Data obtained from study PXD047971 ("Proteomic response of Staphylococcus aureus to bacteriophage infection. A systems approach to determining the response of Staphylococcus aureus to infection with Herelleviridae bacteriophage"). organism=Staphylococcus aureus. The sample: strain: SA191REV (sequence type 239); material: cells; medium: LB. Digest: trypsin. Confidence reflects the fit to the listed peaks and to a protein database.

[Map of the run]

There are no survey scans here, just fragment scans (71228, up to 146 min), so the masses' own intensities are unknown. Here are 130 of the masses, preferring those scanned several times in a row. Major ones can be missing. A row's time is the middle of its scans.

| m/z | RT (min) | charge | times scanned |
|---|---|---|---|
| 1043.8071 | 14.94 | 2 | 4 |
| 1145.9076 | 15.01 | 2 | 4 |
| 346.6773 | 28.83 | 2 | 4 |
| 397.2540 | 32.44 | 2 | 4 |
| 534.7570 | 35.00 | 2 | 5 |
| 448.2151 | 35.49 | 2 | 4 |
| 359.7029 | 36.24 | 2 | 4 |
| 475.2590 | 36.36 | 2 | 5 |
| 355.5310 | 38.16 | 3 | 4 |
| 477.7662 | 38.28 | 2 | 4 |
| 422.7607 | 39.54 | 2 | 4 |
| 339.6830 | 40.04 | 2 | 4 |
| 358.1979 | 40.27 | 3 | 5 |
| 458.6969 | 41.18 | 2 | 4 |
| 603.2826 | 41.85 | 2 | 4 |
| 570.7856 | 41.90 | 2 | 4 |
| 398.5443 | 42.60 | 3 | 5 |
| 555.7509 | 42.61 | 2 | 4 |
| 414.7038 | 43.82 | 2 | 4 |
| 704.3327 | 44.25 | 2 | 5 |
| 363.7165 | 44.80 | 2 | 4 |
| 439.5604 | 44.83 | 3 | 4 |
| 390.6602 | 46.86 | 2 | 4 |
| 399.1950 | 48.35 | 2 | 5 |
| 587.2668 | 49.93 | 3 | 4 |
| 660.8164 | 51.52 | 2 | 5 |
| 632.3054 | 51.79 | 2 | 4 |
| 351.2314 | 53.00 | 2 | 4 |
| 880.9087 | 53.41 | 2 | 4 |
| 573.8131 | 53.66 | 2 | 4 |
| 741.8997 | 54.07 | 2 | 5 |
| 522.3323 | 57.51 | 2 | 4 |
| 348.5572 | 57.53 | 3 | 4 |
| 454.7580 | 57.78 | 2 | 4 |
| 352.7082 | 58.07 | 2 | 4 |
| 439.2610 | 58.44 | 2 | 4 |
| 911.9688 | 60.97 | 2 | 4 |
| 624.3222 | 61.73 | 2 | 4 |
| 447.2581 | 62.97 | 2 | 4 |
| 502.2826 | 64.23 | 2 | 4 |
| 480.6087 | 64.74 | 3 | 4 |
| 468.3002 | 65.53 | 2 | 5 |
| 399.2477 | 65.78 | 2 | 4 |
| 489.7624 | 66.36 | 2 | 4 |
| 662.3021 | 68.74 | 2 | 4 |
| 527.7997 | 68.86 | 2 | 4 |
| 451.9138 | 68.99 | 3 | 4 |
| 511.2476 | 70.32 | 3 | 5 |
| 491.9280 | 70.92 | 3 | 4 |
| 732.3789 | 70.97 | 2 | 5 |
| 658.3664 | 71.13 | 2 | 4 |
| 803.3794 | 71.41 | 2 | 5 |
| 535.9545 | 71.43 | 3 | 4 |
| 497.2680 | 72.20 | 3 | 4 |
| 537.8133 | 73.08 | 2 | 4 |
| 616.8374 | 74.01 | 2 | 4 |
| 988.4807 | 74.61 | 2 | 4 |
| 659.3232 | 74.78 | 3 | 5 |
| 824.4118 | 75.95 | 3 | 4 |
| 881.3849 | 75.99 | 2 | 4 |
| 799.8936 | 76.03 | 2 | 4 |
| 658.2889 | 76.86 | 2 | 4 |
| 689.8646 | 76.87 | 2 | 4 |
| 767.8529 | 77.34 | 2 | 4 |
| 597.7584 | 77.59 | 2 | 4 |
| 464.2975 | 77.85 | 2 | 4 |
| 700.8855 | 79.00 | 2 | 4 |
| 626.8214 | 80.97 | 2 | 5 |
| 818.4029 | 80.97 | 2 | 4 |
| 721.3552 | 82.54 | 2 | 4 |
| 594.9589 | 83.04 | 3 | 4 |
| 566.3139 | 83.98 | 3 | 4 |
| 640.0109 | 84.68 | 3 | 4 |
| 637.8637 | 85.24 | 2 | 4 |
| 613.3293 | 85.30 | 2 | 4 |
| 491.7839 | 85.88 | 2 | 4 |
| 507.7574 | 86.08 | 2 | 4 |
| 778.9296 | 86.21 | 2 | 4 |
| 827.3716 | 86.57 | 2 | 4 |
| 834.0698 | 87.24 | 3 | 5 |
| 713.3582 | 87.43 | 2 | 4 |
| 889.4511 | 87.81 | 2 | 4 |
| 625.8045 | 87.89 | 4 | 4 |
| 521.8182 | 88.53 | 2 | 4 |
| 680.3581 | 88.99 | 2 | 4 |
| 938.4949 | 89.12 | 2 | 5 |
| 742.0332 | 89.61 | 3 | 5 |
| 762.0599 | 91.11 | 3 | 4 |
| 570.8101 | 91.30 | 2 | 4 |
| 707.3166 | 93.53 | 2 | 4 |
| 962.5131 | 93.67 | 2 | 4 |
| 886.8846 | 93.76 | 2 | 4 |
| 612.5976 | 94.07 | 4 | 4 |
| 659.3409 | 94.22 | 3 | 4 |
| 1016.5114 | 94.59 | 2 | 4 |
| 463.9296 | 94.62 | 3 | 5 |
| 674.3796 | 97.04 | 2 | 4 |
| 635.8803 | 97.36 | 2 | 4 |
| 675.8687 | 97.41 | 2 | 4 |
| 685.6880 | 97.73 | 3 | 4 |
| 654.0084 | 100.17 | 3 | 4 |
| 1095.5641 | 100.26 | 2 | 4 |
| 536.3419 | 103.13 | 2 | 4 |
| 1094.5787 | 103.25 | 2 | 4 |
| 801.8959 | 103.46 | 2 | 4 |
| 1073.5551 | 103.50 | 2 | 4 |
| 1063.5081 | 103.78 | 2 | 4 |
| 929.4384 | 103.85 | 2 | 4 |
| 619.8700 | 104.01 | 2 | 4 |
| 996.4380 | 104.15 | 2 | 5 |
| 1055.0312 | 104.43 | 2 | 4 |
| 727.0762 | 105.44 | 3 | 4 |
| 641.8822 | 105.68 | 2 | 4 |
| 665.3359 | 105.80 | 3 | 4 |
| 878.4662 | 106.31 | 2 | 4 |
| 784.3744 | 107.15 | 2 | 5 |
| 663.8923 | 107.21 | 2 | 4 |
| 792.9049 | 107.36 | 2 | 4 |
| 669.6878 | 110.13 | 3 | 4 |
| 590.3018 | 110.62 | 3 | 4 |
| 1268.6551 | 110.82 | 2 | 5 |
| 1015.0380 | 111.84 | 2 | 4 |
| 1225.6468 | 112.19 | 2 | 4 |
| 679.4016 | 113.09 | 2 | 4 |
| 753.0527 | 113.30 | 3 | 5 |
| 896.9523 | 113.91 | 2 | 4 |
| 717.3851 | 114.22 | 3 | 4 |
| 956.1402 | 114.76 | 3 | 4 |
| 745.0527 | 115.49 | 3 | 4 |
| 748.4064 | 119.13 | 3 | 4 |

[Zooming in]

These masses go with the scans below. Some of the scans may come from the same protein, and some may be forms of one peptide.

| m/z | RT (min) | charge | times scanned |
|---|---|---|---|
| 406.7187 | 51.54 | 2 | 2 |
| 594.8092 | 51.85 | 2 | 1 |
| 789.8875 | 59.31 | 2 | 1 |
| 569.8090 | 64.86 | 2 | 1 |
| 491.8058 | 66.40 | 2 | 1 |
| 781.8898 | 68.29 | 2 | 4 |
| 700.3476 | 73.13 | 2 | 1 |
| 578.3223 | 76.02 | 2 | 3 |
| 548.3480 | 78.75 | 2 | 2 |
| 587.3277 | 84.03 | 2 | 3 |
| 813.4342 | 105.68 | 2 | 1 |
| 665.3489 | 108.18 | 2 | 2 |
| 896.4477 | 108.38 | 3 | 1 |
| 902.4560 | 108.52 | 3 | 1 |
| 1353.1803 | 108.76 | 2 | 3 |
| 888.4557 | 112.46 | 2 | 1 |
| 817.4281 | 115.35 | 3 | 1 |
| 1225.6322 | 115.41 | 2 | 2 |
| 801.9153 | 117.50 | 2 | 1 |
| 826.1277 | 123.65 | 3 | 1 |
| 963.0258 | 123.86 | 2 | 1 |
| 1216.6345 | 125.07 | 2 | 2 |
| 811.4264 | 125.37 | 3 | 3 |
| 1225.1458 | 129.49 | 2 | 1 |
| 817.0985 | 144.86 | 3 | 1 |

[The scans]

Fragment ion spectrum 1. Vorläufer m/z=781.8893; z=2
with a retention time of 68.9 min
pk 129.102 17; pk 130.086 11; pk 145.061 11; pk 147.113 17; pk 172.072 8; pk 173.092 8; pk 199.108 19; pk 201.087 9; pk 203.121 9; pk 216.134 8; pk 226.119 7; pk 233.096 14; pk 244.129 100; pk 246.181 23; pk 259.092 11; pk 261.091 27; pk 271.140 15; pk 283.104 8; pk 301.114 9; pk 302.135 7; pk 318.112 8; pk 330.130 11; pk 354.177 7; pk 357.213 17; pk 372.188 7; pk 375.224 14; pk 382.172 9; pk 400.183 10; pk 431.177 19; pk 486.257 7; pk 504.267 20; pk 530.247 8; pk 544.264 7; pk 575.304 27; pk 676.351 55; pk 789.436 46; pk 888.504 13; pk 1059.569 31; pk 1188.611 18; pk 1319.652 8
Shortlist:
  SGVMEGNVITAEEVK (almost certain, 99%)
Ion assignments: 147.11 y1, 246.18 y2, 375.22 y3, 504.27 y4, 575.30 y5, 676.35 y6, 789.44 y7, 888.50 y8, 1059.57 y10, 1188.61 y11, 1319.65 y12, 145.06 b2, 244.13 b3, 129.10 y1-H2O, 130.09 y1-NH3, 357.21 y3-H2O, 486.26 y4-H2O, 226.12 b3-H2O, 216.13 a3, 172.07 int. GN, 173.09 int. TA, 201.09 int. AE, 233.10 int. ME-CO, 259.09 int. EE, 261.09 int. ME, 271.14 int. GNV, 283.10 int. EGN-H2O, 301.11 int. EGN, 302.14 int. TAE, 318.11 int. MEG, 330.13 int. AEE, 400.18 int. EGNV, 431.18 int. TAEE

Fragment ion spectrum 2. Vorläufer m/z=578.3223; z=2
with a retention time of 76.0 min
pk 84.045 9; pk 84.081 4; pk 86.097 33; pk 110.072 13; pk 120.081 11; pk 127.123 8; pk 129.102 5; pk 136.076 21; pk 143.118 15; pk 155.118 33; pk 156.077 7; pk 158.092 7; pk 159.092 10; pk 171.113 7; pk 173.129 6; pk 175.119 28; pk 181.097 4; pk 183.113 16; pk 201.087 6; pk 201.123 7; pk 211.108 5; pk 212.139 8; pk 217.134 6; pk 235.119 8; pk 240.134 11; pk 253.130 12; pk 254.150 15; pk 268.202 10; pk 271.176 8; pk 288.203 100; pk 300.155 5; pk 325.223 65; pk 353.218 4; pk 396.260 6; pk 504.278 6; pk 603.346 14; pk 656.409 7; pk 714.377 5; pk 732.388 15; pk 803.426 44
Shortlist:
  GLT(-h2o)VAEVTDLR (highly likely, 85%)
Ion assignments: 175.12 y1, 288.20 y2, 504.28 y4, 603.35 y5, 732.39 y6, 803.43 y7, 171.11 b2, 254.15 b3, 353.22 b4, 158.09 y1-NH3, 271.18 y2-NH3, 714.38 y6-H2O, 143.12 a2, 325.22 a4, 155.12 int. T(-h2o)V-CO, 173.13 int. VT-CO, 183.11 int. T(-h2o)V, 201.09 int. AE, 201.12 int. VT, 300.16 int. VAE, 84.05 imm. E-H2O, 86.10 imm. L/I

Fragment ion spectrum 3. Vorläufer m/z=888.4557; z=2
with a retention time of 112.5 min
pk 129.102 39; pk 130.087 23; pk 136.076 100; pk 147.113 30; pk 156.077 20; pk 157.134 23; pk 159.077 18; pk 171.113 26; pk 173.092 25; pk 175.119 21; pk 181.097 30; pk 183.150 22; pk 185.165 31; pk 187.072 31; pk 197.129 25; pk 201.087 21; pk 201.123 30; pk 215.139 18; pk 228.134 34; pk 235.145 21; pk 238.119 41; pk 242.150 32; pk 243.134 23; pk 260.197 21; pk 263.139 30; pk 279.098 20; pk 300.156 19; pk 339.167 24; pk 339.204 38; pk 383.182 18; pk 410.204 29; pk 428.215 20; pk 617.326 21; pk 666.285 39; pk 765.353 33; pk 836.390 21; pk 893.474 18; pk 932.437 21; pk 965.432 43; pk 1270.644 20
Shortlist:
  AGIEGLDEFLTGPTAIAT (about even, 60%)
Ion assignments: 242.15 b3, 428.22 b5, 932.44 b9, 173.09 y2-H2O, 410.20 b5-H2O

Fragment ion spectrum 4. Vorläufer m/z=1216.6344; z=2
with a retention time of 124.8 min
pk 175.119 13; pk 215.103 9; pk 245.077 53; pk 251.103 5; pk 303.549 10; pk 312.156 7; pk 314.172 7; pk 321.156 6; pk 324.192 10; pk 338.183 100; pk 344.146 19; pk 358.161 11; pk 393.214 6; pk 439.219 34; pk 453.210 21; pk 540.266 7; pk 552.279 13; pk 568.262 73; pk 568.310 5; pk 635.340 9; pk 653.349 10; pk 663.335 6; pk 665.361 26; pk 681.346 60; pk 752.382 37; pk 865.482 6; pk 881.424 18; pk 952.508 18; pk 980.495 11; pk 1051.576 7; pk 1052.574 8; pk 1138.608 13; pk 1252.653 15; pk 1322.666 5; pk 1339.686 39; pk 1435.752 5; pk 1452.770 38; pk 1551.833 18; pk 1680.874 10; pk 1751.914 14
Shortlist:
  (pyro)-QLVDEIAEVLSNSVSTVIVDYR (almost certain, 99%)
Ion assignments: 175.12 y1, 338.18 y2, 453.21 y3, 552.28 y4, 665.36 y5, 865.48 y7, 952.51 y8, 1051.58 y9, 1138.61 y10, 1252.65 y11, 1339.69 y12, 1452.77 y13, 1551.83 y14, 1680.87 y15, 1751.91 y16, 324.19 b3, 439.22 b4, 568.26 b5, 681.35 b6, 752.38 b7, 881.42 b8, 980.50 b9, 321.16 y2-NH3, 1322.67 y12-NH3, 1435.75 y13-NH3, 663.34 b6-H2O, 540.27 a5, 653.35 a6, 215.10 int. VD, 245.08 int. DE, 314.17 int. EIA, 344.15 int. VDE, 358.16 int. DEI, 1052.57 y9 iso1

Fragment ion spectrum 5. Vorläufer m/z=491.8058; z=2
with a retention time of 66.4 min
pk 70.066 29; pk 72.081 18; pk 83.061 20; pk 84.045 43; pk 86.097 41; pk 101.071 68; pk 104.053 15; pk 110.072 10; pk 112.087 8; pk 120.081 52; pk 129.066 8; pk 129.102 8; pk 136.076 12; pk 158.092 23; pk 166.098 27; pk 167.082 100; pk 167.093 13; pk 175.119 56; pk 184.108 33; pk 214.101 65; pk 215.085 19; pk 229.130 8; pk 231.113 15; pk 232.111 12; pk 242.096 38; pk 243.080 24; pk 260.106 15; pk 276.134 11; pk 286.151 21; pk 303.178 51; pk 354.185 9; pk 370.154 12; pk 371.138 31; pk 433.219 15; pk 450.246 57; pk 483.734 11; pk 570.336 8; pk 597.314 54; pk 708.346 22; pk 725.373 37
Shortlist:
  LSVLQAPVR (less likely, 25%)
Ion assignments: 175.12 y1, 570.34 y5, 158.09 y1-NH3, 70.07 imm. P, 72.08 imm. V, 84.05 imm. Q-NH3, 86.10 imm. L/I, 101.07 imm. Q, 112.09 imm. R-NH3

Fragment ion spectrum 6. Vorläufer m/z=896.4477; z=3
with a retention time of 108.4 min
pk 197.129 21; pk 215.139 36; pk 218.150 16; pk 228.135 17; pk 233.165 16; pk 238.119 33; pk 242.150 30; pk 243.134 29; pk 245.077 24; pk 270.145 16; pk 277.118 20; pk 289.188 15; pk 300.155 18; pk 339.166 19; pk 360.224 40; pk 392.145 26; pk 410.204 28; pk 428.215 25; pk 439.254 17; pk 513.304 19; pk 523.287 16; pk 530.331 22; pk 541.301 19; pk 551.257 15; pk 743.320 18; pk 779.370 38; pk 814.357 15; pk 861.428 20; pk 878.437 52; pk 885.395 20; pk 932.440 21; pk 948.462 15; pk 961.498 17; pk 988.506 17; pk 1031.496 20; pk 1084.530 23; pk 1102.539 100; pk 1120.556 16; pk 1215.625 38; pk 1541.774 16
Shortlist:
  AGIEGLDEFLTGPTAIAT(-h2o)SSEDAVAAAK (highly likely, 90%)
Ion assignments: 218.15 y2, 289.19 y3, 360.22 y4, 530.33 y6, 861.43 y9, 948.46 y10, 1031.50 y11, 1102.54 y12, 1215.63 y13, 1541.77 y17, 242.15 b3, 428.22 b5, 541.30 b6, 932.44 b9, 513.30 y6-NH3, 1084.53 y12-H2O, 410.20 b5-H2O, 523.29 b6-H2O, 197.13 int. LT-H2O, 215.14 int. LT, 243.13 int. IE, 245.08 int. DE, 270.15 int. PTA, 277.12 int. EF, 300.16 int. GIE, 392.15 int. DEF

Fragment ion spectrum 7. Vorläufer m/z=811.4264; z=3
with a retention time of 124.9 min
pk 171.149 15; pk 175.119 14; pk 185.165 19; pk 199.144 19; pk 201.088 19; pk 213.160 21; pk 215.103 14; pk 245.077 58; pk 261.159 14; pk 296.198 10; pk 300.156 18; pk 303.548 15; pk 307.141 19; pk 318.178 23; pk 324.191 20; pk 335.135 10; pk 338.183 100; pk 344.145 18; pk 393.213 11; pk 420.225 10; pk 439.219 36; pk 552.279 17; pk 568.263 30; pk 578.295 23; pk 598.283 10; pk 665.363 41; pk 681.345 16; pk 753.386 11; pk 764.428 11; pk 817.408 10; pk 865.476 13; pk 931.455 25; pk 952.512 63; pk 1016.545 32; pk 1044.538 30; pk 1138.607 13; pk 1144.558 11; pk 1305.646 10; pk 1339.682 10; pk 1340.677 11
The same neutral mass as scan 4, at another charge and at about the same time. The peaks in common include scan 4's y1, y2, y4, y5, y7, y8, y10 and y12.
Shortlist:
  (pyro)-QLVDEIAEVLSNSVSTVIVDYR (almost certain, 99%)
Ion assignments: 175.12 y1, 338.18 y2, 552.28 y4, 665.36 y5, 764.43 y6, 865.48 y7, 952.51 y8, 1138.61 y10, 1339.68 y12, 324.19 b3, 439.22 b4, 568.26 b5, 681.35 b6, 296.20 a3, 185.17 int. LV-CO, 201.09 int. AE, 213.16 int. LV, 215.10 int. VD, 245.08 int. DE, 300.16 int. AEV, 344.15 int. VDE, 1340.68 y12 iso1

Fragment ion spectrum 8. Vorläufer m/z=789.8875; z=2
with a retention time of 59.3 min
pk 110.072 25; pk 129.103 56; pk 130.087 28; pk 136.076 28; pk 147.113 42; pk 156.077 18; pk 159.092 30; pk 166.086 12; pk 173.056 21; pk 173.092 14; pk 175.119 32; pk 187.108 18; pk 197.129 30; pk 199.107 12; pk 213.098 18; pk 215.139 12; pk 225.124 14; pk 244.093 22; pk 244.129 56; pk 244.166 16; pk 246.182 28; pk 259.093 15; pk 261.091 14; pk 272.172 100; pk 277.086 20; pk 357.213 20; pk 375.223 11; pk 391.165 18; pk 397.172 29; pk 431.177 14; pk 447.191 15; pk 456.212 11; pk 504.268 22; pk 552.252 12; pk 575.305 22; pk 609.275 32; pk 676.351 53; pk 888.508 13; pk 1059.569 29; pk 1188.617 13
Compared with scan 1, this peptide measures about 16.00 Da heavier. Shared peaks include that scan's y2, y3, y4, y5, y6, y8, y10 and y11.
Shortlist:
  SGVM(ox)EGNVITAEEVK (almost certain, 99%)
Ion assignments: 147.11 y1, 246.18 y2, 375.22 y3, 504.27 y4, 575.31 y5, 676.35 y6, 888.51 y8, 1059.57 y10, 1188.62 y11, 244.13 b3, 391.17 b4, 129.10 y1-H2O, 130.09 y1-NH3, 357.21 y3-H2O, 456.21 b5-CH4SO, 431.18 int. TAEE

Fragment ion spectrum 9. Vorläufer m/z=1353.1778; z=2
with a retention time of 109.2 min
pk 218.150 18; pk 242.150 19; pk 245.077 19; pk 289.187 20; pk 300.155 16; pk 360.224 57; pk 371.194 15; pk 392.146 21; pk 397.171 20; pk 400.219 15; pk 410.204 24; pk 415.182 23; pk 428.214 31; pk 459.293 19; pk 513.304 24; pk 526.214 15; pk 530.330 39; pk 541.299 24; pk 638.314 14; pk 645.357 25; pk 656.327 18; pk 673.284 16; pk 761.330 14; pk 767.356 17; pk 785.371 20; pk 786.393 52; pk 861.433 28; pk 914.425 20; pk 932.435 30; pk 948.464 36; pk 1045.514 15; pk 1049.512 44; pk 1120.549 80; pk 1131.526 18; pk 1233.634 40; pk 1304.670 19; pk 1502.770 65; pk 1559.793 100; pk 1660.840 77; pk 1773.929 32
Compared with scan 6, the neutral mass is about 18.02 Da heavier. Shared peaks include that scan's b6, b9, y2, y3, y4, y6, y9 and y10. Shifted by that mass: that scan's y11 to 1049.51, y12 to 1120.55, y13 to 1233.63, y17 to 1559.79.
Shortlist:
  AGIEGLDEFLTGPTAIATSSEDAVAAAK (almost certain, 99%)
Ion assignments: 218.15 y2, 289.19 y3, 360.22 y4, 459.29 y5, 530.33 y6, 645.36 y7, 861.43 y9, 948.46 y10, 1049.51 y11, 1120.55 y12, 1233.63 y13, 1304.67 y14, 1502.77 y16, 1559.79 y17, 1660.84 y18, 1773.93 y19, 242.15 b3, 371.19 b4, 428.21 b5, 541.30 b6, 656.33 b7, 785.37 b8, 932.44 b9, 1045.51 b10, 513.30 y6-NH3, 410.20 b5-H2O, 638.31 b7-H2O, 767.36 b8-H2O, 914.43 b9-H2O, 400.22 a5, 245.08 int. DE, 300.16 int. GIE, 392.15 int. DEF, 415.18 int. EGLD

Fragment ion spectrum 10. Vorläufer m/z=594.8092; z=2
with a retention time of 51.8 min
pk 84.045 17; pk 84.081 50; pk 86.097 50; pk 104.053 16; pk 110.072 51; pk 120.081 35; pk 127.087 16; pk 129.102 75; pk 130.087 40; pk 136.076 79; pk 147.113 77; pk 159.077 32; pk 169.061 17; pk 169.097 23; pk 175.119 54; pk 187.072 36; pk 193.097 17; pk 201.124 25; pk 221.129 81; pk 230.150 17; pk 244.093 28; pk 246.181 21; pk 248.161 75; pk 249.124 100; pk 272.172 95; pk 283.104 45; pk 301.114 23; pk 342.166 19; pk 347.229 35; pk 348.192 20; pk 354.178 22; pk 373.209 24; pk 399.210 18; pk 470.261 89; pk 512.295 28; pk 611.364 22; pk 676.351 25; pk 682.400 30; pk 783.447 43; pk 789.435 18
Compared with scan 1, the neutral mass is about 374.16 Da lighter. Recurring here: scan 1's y1, y2, y6 and y7.
Shortlist:
  EGNVITAEEVK (almost certain, 99%)
Ion assignments: 147.11 y1, 246.18 y2, 676.35 y6, 789.44 y7, 187.07 b2, 301.11 b3, 129.10 y1-H2O, 130.09 y1-NH3, 169.06 b2-H2O, 283.10 b3-H2O, 159.08 a2, 84.05 imm. E-H2O, 84.08 imm. K-NH3, 86.10 imm. L/I

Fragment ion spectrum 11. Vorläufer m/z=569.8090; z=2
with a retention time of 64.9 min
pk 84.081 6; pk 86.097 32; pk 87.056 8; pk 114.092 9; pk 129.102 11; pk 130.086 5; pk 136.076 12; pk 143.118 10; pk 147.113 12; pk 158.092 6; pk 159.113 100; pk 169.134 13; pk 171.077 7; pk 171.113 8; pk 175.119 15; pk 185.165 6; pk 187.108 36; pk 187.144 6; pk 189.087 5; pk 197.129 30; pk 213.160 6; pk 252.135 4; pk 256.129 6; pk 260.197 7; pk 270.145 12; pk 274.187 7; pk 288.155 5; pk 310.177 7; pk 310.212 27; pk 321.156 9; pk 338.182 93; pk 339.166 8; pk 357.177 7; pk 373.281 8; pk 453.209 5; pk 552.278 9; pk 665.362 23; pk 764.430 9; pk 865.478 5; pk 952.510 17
Relative to scan 4, this peptide measures about 1293.65 Da lighter. Shared peaks include that scan's y1, y2, y3, y4, y5, y7 and y8.
Shortlist:
  SVSTVIVDYR (almost certain, 99%)
Ion assignments: 175.12 y1, 338.18 y2, 453.21 y3, 552.28 y4, 665.36 y5, 764.43 y6, 865.48 y7, 952.51 y8, 187.11 b2, 158.09 y1-NH3, 321.16 y2-NH3, 256.13 b3-H2O, 357.18 b4-H2O, 159.11 a2, 171.08 int. ST-H2O, 185.17 int. VI-CO, 189.09 int. ST, 213.16 int. VI, 270.15 int. VST-H2O, 288.16 int. VST, 86.10 imm. L/I, 136.08 imm. Y

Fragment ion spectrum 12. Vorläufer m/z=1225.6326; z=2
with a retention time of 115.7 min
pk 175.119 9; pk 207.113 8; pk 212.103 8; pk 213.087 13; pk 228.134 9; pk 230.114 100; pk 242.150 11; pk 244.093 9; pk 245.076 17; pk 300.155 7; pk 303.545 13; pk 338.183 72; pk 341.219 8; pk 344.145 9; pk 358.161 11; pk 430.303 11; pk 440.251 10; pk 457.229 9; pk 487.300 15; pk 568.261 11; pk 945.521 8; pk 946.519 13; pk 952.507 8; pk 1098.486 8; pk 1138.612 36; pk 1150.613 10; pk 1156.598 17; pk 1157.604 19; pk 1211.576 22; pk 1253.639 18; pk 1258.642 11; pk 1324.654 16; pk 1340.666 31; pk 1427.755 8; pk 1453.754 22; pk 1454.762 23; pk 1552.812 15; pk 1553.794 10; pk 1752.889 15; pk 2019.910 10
Against scan 7, the neutral mass is about 17.99 Da heavier. Recurring here: that scan's y1, y2, y8 and y10.
Shortlist:
  QLVDEIAEVLSN(deam)SVSTVIVDYR (almost certain, 99%)
Ion assignments: 175.12 y1, 338.18 y2, 952.51 y8, 1138.61 y10, 1253.64 y11, 1340.67 y12, 1453.75 y13, 1552.81 y14, 1752.89 y16, 242.15 b2, 341.22 b3, 568.26 b5-NH3, 300.16 int. AEV, 344.15 int. VDE, 358.16 int. DEI, 457.23 int. LVDE, 1454.76 y13 iso1

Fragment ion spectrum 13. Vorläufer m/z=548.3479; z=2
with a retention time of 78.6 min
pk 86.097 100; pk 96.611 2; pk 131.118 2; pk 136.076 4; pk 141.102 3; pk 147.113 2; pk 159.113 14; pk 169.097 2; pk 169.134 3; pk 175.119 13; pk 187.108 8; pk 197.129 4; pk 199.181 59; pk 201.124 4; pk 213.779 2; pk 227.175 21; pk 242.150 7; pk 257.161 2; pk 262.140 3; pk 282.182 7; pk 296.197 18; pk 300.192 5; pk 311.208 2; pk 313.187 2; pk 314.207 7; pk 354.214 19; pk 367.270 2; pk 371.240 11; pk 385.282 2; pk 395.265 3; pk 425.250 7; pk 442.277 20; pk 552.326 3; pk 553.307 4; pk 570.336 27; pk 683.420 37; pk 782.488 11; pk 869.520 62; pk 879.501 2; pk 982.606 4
Shortlist:
  LLSVLQAPVR (almost certain, 99%)
Ion assignments: 175.12 y1, 371.24 y3, 442.28 y4, 570.34 y5, 683.42 y6, 782.49 y7, 869.52 y8, 982.61 y9, 227.18 b2, 314.21 b3, 257.16 y2-NH3, 354.21 y3-NH3, 425.25 y4-NH3, 553.31 y5-NH3, 296.20 b3-H2O, 395.27 b4-H2O, 199.18 a2, 141.10 int. AP-CO, 159.11 int. SV-CO, 169.10 int. AP, 169.13 int. PV-CO, 187.11 int. SV, 197.13 int. PV, 201.12 int. LS, 242.15 int. LQ, 282.18 int. LSV-H2O, 300.19 int. LSV, 313.19 int. LQA, 86.10 imm. L/I

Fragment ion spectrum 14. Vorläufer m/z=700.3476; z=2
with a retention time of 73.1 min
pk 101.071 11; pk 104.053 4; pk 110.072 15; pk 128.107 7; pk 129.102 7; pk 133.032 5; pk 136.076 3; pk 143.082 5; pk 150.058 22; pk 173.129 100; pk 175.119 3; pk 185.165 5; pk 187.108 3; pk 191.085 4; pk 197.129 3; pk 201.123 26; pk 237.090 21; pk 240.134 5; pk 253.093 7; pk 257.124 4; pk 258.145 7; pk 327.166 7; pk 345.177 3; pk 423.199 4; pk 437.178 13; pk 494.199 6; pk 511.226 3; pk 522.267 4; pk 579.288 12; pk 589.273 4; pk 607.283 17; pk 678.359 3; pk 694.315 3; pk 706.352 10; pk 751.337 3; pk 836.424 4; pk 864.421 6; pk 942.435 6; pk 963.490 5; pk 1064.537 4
Shortlist:
  TVGSLPSHDGLVSM (almost certain, 99%)
Ion assignments: 150.06 y1, 237.09 y2, 423.20 y8 2+, 942.44 y9, 201.12 b2, 258.15 b3, 345.18 b4, 1064.54 b11, 240.13 b3-H2O, 327.17 b4-H2O, 173.13 a2, 187.11 int. VS, 253.09 int. HD, 437.18 int. PSHD, 494.20 int. PSHDG, 607.28 int. PSHDGL, 104.05 imm. M, 110.07 imm. H

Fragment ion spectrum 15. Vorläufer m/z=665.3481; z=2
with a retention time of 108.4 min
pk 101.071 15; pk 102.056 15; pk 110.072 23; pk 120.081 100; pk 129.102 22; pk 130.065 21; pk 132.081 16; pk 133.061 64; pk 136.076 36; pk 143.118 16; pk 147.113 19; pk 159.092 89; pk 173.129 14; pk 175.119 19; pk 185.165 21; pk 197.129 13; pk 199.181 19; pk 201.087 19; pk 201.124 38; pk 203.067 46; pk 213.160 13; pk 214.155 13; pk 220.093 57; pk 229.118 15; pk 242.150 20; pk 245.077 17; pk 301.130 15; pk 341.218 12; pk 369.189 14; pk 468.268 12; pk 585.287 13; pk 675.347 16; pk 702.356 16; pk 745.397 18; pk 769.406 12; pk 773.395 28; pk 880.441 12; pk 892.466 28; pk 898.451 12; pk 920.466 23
Against scan 12, this peptide measures about 1120.57 Da lighter. Recurring here: scan 12's b2 and b3. Moved by the same mass: scan 12's y12 to 220.09 (y2 here).
Shortlist:
  QLVDEIAEVLSN (almost certain, 98%)
Ion assignments: 133.06 y1, 220.09 y2, 242.15 b2, 341.22 b3, 585.29 b5, 769.41 b7, 898.45 b8, 203.07 y2-NH3, 880.44 b8-H2O, 101.07 a1, 214.16 a2, 102.06 imm. E

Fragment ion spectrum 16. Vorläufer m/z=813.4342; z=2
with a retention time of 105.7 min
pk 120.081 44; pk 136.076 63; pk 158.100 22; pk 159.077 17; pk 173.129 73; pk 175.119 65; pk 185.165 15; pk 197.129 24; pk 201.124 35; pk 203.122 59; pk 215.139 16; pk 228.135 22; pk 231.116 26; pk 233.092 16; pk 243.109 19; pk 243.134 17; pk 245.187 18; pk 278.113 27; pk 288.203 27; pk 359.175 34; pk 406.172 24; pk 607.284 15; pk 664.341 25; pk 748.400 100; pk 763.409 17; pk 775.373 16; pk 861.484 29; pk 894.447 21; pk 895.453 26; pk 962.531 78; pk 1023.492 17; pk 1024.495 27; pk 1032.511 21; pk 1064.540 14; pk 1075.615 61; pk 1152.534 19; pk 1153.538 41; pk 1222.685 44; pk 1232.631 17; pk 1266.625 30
Shortlist:
  TVGSLPSHDGLVSMLL (about even, 60%)
Ion assignments: 245.19 y2, 201.12 b2, 894.45 b9, 1064.54 b11, 1232.63 b13-H2O, 173.13 a2

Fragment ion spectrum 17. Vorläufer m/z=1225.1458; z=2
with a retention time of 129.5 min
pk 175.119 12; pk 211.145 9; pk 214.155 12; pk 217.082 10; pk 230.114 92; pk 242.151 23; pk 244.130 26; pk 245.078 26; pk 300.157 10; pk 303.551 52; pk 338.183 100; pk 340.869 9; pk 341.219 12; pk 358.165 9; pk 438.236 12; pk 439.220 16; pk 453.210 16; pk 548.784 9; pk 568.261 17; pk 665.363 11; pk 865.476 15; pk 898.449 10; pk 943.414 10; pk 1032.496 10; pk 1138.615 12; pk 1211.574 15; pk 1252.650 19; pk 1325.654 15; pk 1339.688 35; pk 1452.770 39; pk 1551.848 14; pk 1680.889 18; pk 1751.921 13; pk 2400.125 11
Compared with scan 12, the neutral mass is about 0.97 Da lighter. The peaks in common include scan 12's b2, b3, y1, y2 and y10. Shifted by that mass: scan 12's y11 to 1252.65, y12 to 1339.69, y13 to 1452.77, y14 to 1551.85, y16 to 1751.92.
Shortlist:
  QLVDEIAEVLSNSVSTVIVDYR (almost certain, 99%)
Ion assignments: 175.12 y1, 338.18 y2, 453.21 y3, 665.36 y5, 865.48 y7, 1138.62 y10, 1252.65 y11, 1339.69 y12, 1452.77 y13, 1551.85 y14, 1680.89 y15, 1751.92 y16, 242.15 b2, 341.22 b3, 898.45 b8, 438.24 b4-H2O, 439.22 b4-NH3, 568.26 b5-NH3, 214.16 a2, 217.08 int. DE-CO, 245.08 int. DE, 300.16 int. AEV, 358.17 int. DEI

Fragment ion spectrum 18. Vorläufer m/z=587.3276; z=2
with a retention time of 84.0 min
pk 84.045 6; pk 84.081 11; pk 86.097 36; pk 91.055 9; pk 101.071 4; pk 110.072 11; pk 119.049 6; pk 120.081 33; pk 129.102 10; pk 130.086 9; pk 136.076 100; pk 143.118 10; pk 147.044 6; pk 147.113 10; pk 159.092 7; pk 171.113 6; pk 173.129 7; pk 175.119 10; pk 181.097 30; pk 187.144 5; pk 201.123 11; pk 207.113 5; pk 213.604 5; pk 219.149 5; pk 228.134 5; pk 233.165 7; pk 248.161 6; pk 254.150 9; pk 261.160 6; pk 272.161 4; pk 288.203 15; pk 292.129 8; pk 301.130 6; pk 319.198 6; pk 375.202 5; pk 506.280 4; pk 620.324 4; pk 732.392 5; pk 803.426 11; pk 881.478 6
Against scan 2, this peptide measures about 18.01 Da heavier. Shared peaks include that scan's b2, y1, y2, y6 and y7. Moved by the same mass: scan 2's b3 to 272.16.
Shortlist:
  GLTVAEVTDLR (almost certain, 99%)
Ion assignments: 175.12 y1, 288.20 y2, 732.39 y6, 803.43 y7, 171.11 b2, 272.16 b3, 254.15 b3-H2O, 143.12 a2, 84.05 imm. E-H2O, 86.10 imm. L/I

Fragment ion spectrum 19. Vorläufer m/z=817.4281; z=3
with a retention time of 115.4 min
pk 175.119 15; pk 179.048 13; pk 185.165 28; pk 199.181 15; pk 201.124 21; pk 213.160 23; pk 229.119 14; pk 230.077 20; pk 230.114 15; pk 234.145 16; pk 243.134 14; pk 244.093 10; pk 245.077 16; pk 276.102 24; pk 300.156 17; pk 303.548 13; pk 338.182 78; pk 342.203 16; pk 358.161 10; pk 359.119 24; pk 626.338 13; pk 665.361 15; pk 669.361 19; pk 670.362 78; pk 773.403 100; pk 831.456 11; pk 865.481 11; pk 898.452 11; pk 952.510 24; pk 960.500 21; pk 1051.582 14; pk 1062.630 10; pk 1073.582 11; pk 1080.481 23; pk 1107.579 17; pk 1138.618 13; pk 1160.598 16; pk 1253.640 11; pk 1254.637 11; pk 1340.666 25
Same neutral mass as scan 12, at another charge and at about the same time. The peaks in common include scan 12's y1, y2, y8, y10, y11 and y12.
Shortlist:
  QLVDEIAEVLSN(deam)SVSTVIVDYR (highly likely, 90%)
Ion assignments: 175.12 y1, 338.18 y2, 665.36 y5, 865.48 y7, 952.51 y8, 1051.58 y9, 1138.62 y10, 1253.64 y11, 1340.67 y12, 898.45 b8, 300.16 int. AEV, 342.20 int. EVL, 358.16 int. DEI, 1254.64 y11 iso1

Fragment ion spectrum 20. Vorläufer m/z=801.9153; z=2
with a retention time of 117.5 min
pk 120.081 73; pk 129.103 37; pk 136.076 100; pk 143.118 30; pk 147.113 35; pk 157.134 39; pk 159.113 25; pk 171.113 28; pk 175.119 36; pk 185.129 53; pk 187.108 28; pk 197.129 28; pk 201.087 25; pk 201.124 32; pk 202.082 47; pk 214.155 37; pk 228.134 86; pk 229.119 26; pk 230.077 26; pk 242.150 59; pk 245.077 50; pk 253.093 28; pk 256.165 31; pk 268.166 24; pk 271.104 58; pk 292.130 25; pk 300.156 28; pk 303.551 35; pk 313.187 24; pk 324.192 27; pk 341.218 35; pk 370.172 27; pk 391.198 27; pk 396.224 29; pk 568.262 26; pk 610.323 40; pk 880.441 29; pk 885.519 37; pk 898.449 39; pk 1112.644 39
Relative to scan 15, the neutral mass is about 273.13 Da heavier. Shared peaks include scan 15's b2, b3 and b8.
Shortlist:
  QLVDEIAEVLSNSVS (about even, 55%)
Ion assignments: 242.15 b2, 341.22 b3, 898.45 b8, 187.11 y2-H2O, 324.19 b3-NH3, 568.26 b5-NH3, 880.44 b8-H2O, 214.16 a2

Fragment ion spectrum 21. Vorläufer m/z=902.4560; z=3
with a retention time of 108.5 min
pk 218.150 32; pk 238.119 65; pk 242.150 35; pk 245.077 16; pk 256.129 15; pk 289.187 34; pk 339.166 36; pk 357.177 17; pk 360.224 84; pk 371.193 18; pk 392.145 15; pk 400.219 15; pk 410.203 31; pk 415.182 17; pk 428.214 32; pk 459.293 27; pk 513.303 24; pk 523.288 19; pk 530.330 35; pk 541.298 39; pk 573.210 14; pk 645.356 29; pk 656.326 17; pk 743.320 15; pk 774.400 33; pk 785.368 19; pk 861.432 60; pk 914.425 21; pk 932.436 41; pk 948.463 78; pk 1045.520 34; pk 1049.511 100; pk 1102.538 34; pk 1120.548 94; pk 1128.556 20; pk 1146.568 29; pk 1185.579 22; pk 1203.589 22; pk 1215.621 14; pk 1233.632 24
The same neutral mass as scan 9, at another charge. Recurring here: scan 9's y5, y6, y7, y9, y10, y11, y12 and y13.
Shortlist:
  AGIEGLDEFLTGPTAIATSSEDAVAAAK (almost certain, 99%)
Ion assignments: 218.15 y2, 289.19 y3, 360.22 y4, 459.29 y5, 530.33 y6, 645.36 y7, 774.40 y8, 861.43 y9, 948.46 y10, 1049.51 y11, 1120.55 y12, 1233.63 y13, 242.15 b3, 371.19 b4, 428.21 b5, 541.30 b6, 656.33 b7, 785.37 b8, 932.44 b9, 1045.52 b10, 1146.57 b11, 1203.59 b12, 513.30 y6-NH3, 1102.54 y12-H2O, 1215.62 y13-H2O, 410.20 b5-H2O, 523.29 b6-H2O, 914.43 b9-H2O, 1128.56 b11-H2O, 1185.58 b12-H2O, 400.22 a5, 238.12 int. TGP-H2O, 245.08 int. DE, 256.13 int. TGP, 357.18 int. GIEG, 392.15 int. DEF, 415.18 int. EGLD

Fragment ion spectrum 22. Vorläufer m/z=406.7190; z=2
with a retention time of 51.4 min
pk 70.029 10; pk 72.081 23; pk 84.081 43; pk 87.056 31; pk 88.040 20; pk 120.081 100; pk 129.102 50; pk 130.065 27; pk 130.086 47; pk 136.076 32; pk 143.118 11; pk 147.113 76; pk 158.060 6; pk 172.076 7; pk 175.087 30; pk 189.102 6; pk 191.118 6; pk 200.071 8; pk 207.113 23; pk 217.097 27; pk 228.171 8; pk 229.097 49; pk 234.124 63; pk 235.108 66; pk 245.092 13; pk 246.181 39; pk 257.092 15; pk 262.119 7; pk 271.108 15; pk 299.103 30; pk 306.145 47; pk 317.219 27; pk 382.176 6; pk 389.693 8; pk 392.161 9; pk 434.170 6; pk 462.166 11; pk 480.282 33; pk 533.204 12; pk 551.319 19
Shortlist:
  NFAYAVK (almost certain, 99%)
Ion assignments: 147.11 y1, 246.18 y2, 317.22 y3, 480.28 y4, 551.32 y5, 262.12 b2, 129.10 y1-H2O, 130.09 y1-NH3, 228.17 y2-H2O, 245.09 b2-NH3, 87.06 a1, 234.12 a2, 207.11 int. AY-CO, 235.11 int. AY, 306.15 int. AYA, 382.18 int. FAY, 72.08 imm. V, 84.08 imm. K-NH3, 120.08 imm. F, 136.08 imm. Y

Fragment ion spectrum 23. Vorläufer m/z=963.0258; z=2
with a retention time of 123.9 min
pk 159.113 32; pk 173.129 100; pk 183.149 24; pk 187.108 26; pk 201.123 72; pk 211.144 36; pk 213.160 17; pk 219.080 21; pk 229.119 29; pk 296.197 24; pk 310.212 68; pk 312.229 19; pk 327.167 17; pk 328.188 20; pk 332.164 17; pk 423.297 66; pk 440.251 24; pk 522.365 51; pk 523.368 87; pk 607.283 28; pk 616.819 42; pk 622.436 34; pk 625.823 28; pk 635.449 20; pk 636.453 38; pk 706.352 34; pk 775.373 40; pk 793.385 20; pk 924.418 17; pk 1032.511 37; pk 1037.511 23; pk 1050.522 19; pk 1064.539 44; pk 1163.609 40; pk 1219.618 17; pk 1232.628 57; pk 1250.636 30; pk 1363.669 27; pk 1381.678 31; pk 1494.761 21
Shortlist:
  TVGSLPSHDGLVSMLLSVL (highly likely, 90%)
Ion assignments: 201.12 b2, 1064.54 b11, 1163.61 b12, 1250.64 b13, 625.82 b13 2+, 1381.68 b14, 1494.76 b15, 213.16 y2-H2O, 327.17 b4-H2O, 440.25 b5-H2O, 1232.63 b13-H2O, 616.82 b13-H2O 2+, 1363.67 b14-H2O, 173.13 a2, 332.16 int. SML, 607.28 int. PSHDGL

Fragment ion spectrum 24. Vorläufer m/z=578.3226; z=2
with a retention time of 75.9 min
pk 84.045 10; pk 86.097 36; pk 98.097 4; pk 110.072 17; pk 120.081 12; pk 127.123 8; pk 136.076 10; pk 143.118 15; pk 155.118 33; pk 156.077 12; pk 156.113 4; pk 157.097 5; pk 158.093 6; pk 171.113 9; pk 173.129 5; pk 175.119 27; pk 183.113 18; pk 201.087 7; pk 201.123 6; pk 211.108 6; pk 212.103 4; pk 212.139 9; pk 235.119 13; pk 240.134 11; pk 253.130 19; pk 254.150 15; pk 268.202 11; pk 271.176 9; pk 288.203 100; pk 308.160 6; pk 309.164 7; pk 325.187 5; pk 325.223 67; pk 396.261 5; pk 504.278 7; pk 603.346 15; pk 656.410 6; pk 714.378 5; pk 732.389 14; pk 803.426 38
The same precursor as scan 2 and at about the same time. Recurring here: that scan's b2, b3, y1, y2, y4, y5, y6 and y7.
Shortlist:
  GLT(-h2o)VAEVTDLR (highly likely, 85%)
Ion assignments: 175.12 y1, 288.20 y2, 504.28 y4, 603.35 y5, 732.39 y6, 803.43 y7, 171.11 b2, 254.15 b3, 158.09 y1-NH3, 271.18 y2-NH3, 714.38 y6-H2O, 143.12 a2, 155.12 int. T(-h2o)V-CO, 173.13 int. VT-CO, 183.11 int. T(-h2o)V, 201.09 int. AE, 201.12 int. VT, 84.05 imm. E-H2O, 86.10 imm. L/I

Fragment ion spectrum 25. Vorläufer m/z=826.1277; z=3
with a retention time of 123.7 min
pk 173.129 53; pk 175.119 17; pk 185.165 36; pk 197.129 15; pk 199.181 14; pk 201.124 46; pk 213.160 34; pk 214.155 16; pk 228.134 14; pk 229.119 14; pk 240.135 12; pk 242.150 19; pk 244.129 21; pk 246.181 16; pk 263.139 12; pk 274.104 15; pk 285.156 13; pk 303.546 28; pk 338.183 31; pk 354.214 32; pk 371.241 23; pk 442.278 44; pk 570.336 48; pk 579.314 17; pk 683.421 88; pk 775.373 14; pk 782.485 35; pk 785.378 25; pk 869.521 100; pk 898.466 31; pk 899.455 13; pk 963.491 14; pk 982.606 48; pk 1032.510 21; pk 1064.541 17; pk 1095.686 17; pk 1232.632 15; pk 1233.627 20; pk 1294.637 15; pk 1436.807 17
Relative to scan 13, the neutral mass is about 1380.68 Da heavier. Recurring here: scan 13's y1, y3, y4, y5, y6, y7, y8 and y9.
Shortlist:
  TVGSLPSHDGLVSMLLSVLQAPVR (highly likely, 90%)
Ion assignments: 175.12 y1, 371.24 y3, 442.28 y4, 570.34 y5, 683.42 y6, 782.49 y7, 869.52 y8, 982.61 y9, 1095.69 y10, 201.12 b2, 1064.54 b11, 354.21 y3-NH3, 240.14 b3-H2O, 1232.63 b13-H2O, 173.13 a2, 185.17 int. LV-CO, 197.13 int. PV, 213.16 int. LV, 214.16 int. LQ-CO, 242.15 int. LQ, 244.13 int. VGS, 1233.63 b13-H2O iso1
Probably mixed in: QGVQGISDLIAVSGEVNLDFADVK [z=3] - 246.18 y2, 285.16 b3, 579.31 y5, 785.38 b8, 898.47 b9

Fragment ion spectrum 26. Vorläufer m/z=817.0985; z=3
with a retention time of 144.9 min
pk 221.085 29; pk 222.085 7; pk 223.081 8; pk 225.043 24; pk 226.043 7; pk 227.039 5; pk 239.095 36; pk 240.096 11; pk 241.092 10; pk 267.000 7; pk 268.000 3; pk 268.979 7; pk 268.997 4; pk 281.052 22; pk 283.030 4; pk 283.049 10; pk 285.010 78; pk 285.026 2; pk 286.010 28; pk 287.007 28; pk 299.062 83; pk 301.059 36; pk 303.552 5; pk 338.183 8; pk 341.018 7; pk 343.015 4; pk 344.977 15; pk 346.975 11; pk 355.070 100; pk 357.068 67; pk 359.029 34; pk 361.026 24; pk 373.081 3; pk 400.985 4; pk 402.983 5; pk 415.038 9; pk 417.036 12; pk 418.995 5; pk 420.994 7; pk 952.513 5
Shortlist:
  QLVDEIAEVLSNSVSTVIVDYR (about even, 60%)
Ion assignments: 338.18 y2, 952.51 y8

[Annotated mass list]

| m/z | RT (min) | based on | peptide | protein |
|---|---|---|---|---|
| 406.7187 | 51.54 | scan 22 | NFAYAVK | rplJ |
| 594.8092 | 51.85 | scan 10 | EGNVITAEEVK | rplJ |
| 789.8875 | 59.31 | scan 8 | SGVM(ox)EGNVITAEEVK | rplJ |
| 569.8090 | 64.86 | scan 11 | SVSTVIVDYR | rplJ |
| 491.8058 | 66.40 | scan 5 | LSVLQAPVR (only a guess) | rplJ, if the peptide is right |
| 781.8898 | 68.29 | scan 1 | SGVMEGNVITAEEVK | rplJ |
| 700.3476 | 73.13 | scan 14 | TVGSLPSHDGLVSM | rplJ |
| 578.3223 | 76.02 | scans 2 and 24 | GLT(-h2o)VAEVTDLR | rplJ |
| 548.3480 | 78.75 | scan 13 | LLSVLQAPVR | rplJ |
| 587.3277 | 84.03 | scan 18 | GLTVAEVTDLR | rplJ |
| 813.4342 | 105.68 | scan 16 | TVGSLPSHDGLVSMLL (uncertain) | rplJ, if the peptide is right |
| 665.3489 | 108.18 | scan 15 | QLVDEIAEVLSN | rplJ |
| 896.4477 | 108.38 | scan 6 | AGIEGLDEFLTGPTAIAT(-h2o)SSEDAVAAAK | rplJ |
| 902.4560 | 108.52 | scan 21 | AGIEGLDEFLTGPTAIATSSEDAVAAAK | rplJ |
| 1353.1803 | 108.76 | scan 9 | AGIEGLDEFLTGPTAIATSSEDAVAAAK | rplJ |
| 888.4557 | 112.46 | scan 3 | AGIEGLDEFLTGPTAIAT (uncertain) | rplJ, if the peptide is right |
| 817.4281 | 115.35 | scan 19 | QLVDEIAEVLSN(deam)SVSTVIVDYR | rplJ |
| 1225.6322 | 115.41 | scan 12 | QLVDEIAEVLSN(deam)SVSTVIVDYR | rplJ |
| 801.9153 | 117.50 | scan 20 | QLVDEIAEVLSNSVS (uncertain) | rplJ, if the peptide is right |
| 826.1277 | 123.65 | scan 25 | TVGSLPSHDGLVSMLLSVLQAPVR | rplJ |
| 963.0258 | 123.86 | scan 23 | TVGSLPSHDGLVSMLLSVL | rplJ |
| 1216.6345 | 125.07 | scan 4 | (pyro)-QLVDEIAEVLSNSVSTVIVDYR | rplJ |
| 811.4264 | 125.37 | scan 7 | (pyro)-QLVDEIAEVLSNSVSTVIVDYR | rplJ |
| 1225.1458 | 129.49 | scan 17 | QLVDEIAEVLSNSVSTVIVDYR | rplJ |
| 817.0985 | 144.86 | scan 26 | QLVDEIAEVLSNSVSTVIVDYR (uncertain) | rplJ, if the peptide is right |

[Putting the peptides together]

- Scans 1, 2, 4, 6, 7, 8, 9, 10, 11, 12, 13, 14, 15, 17, 18, 19, 21, 22, 23, 24 and 25: 12 peptides of Large ribosomal subunit protein uL10 (rplJ, P66048). These scans cover residues 10-42, 67-94 and 110-155 of its 166 residues. Scans 3, 5, 16, 20 and 26 may belong here too.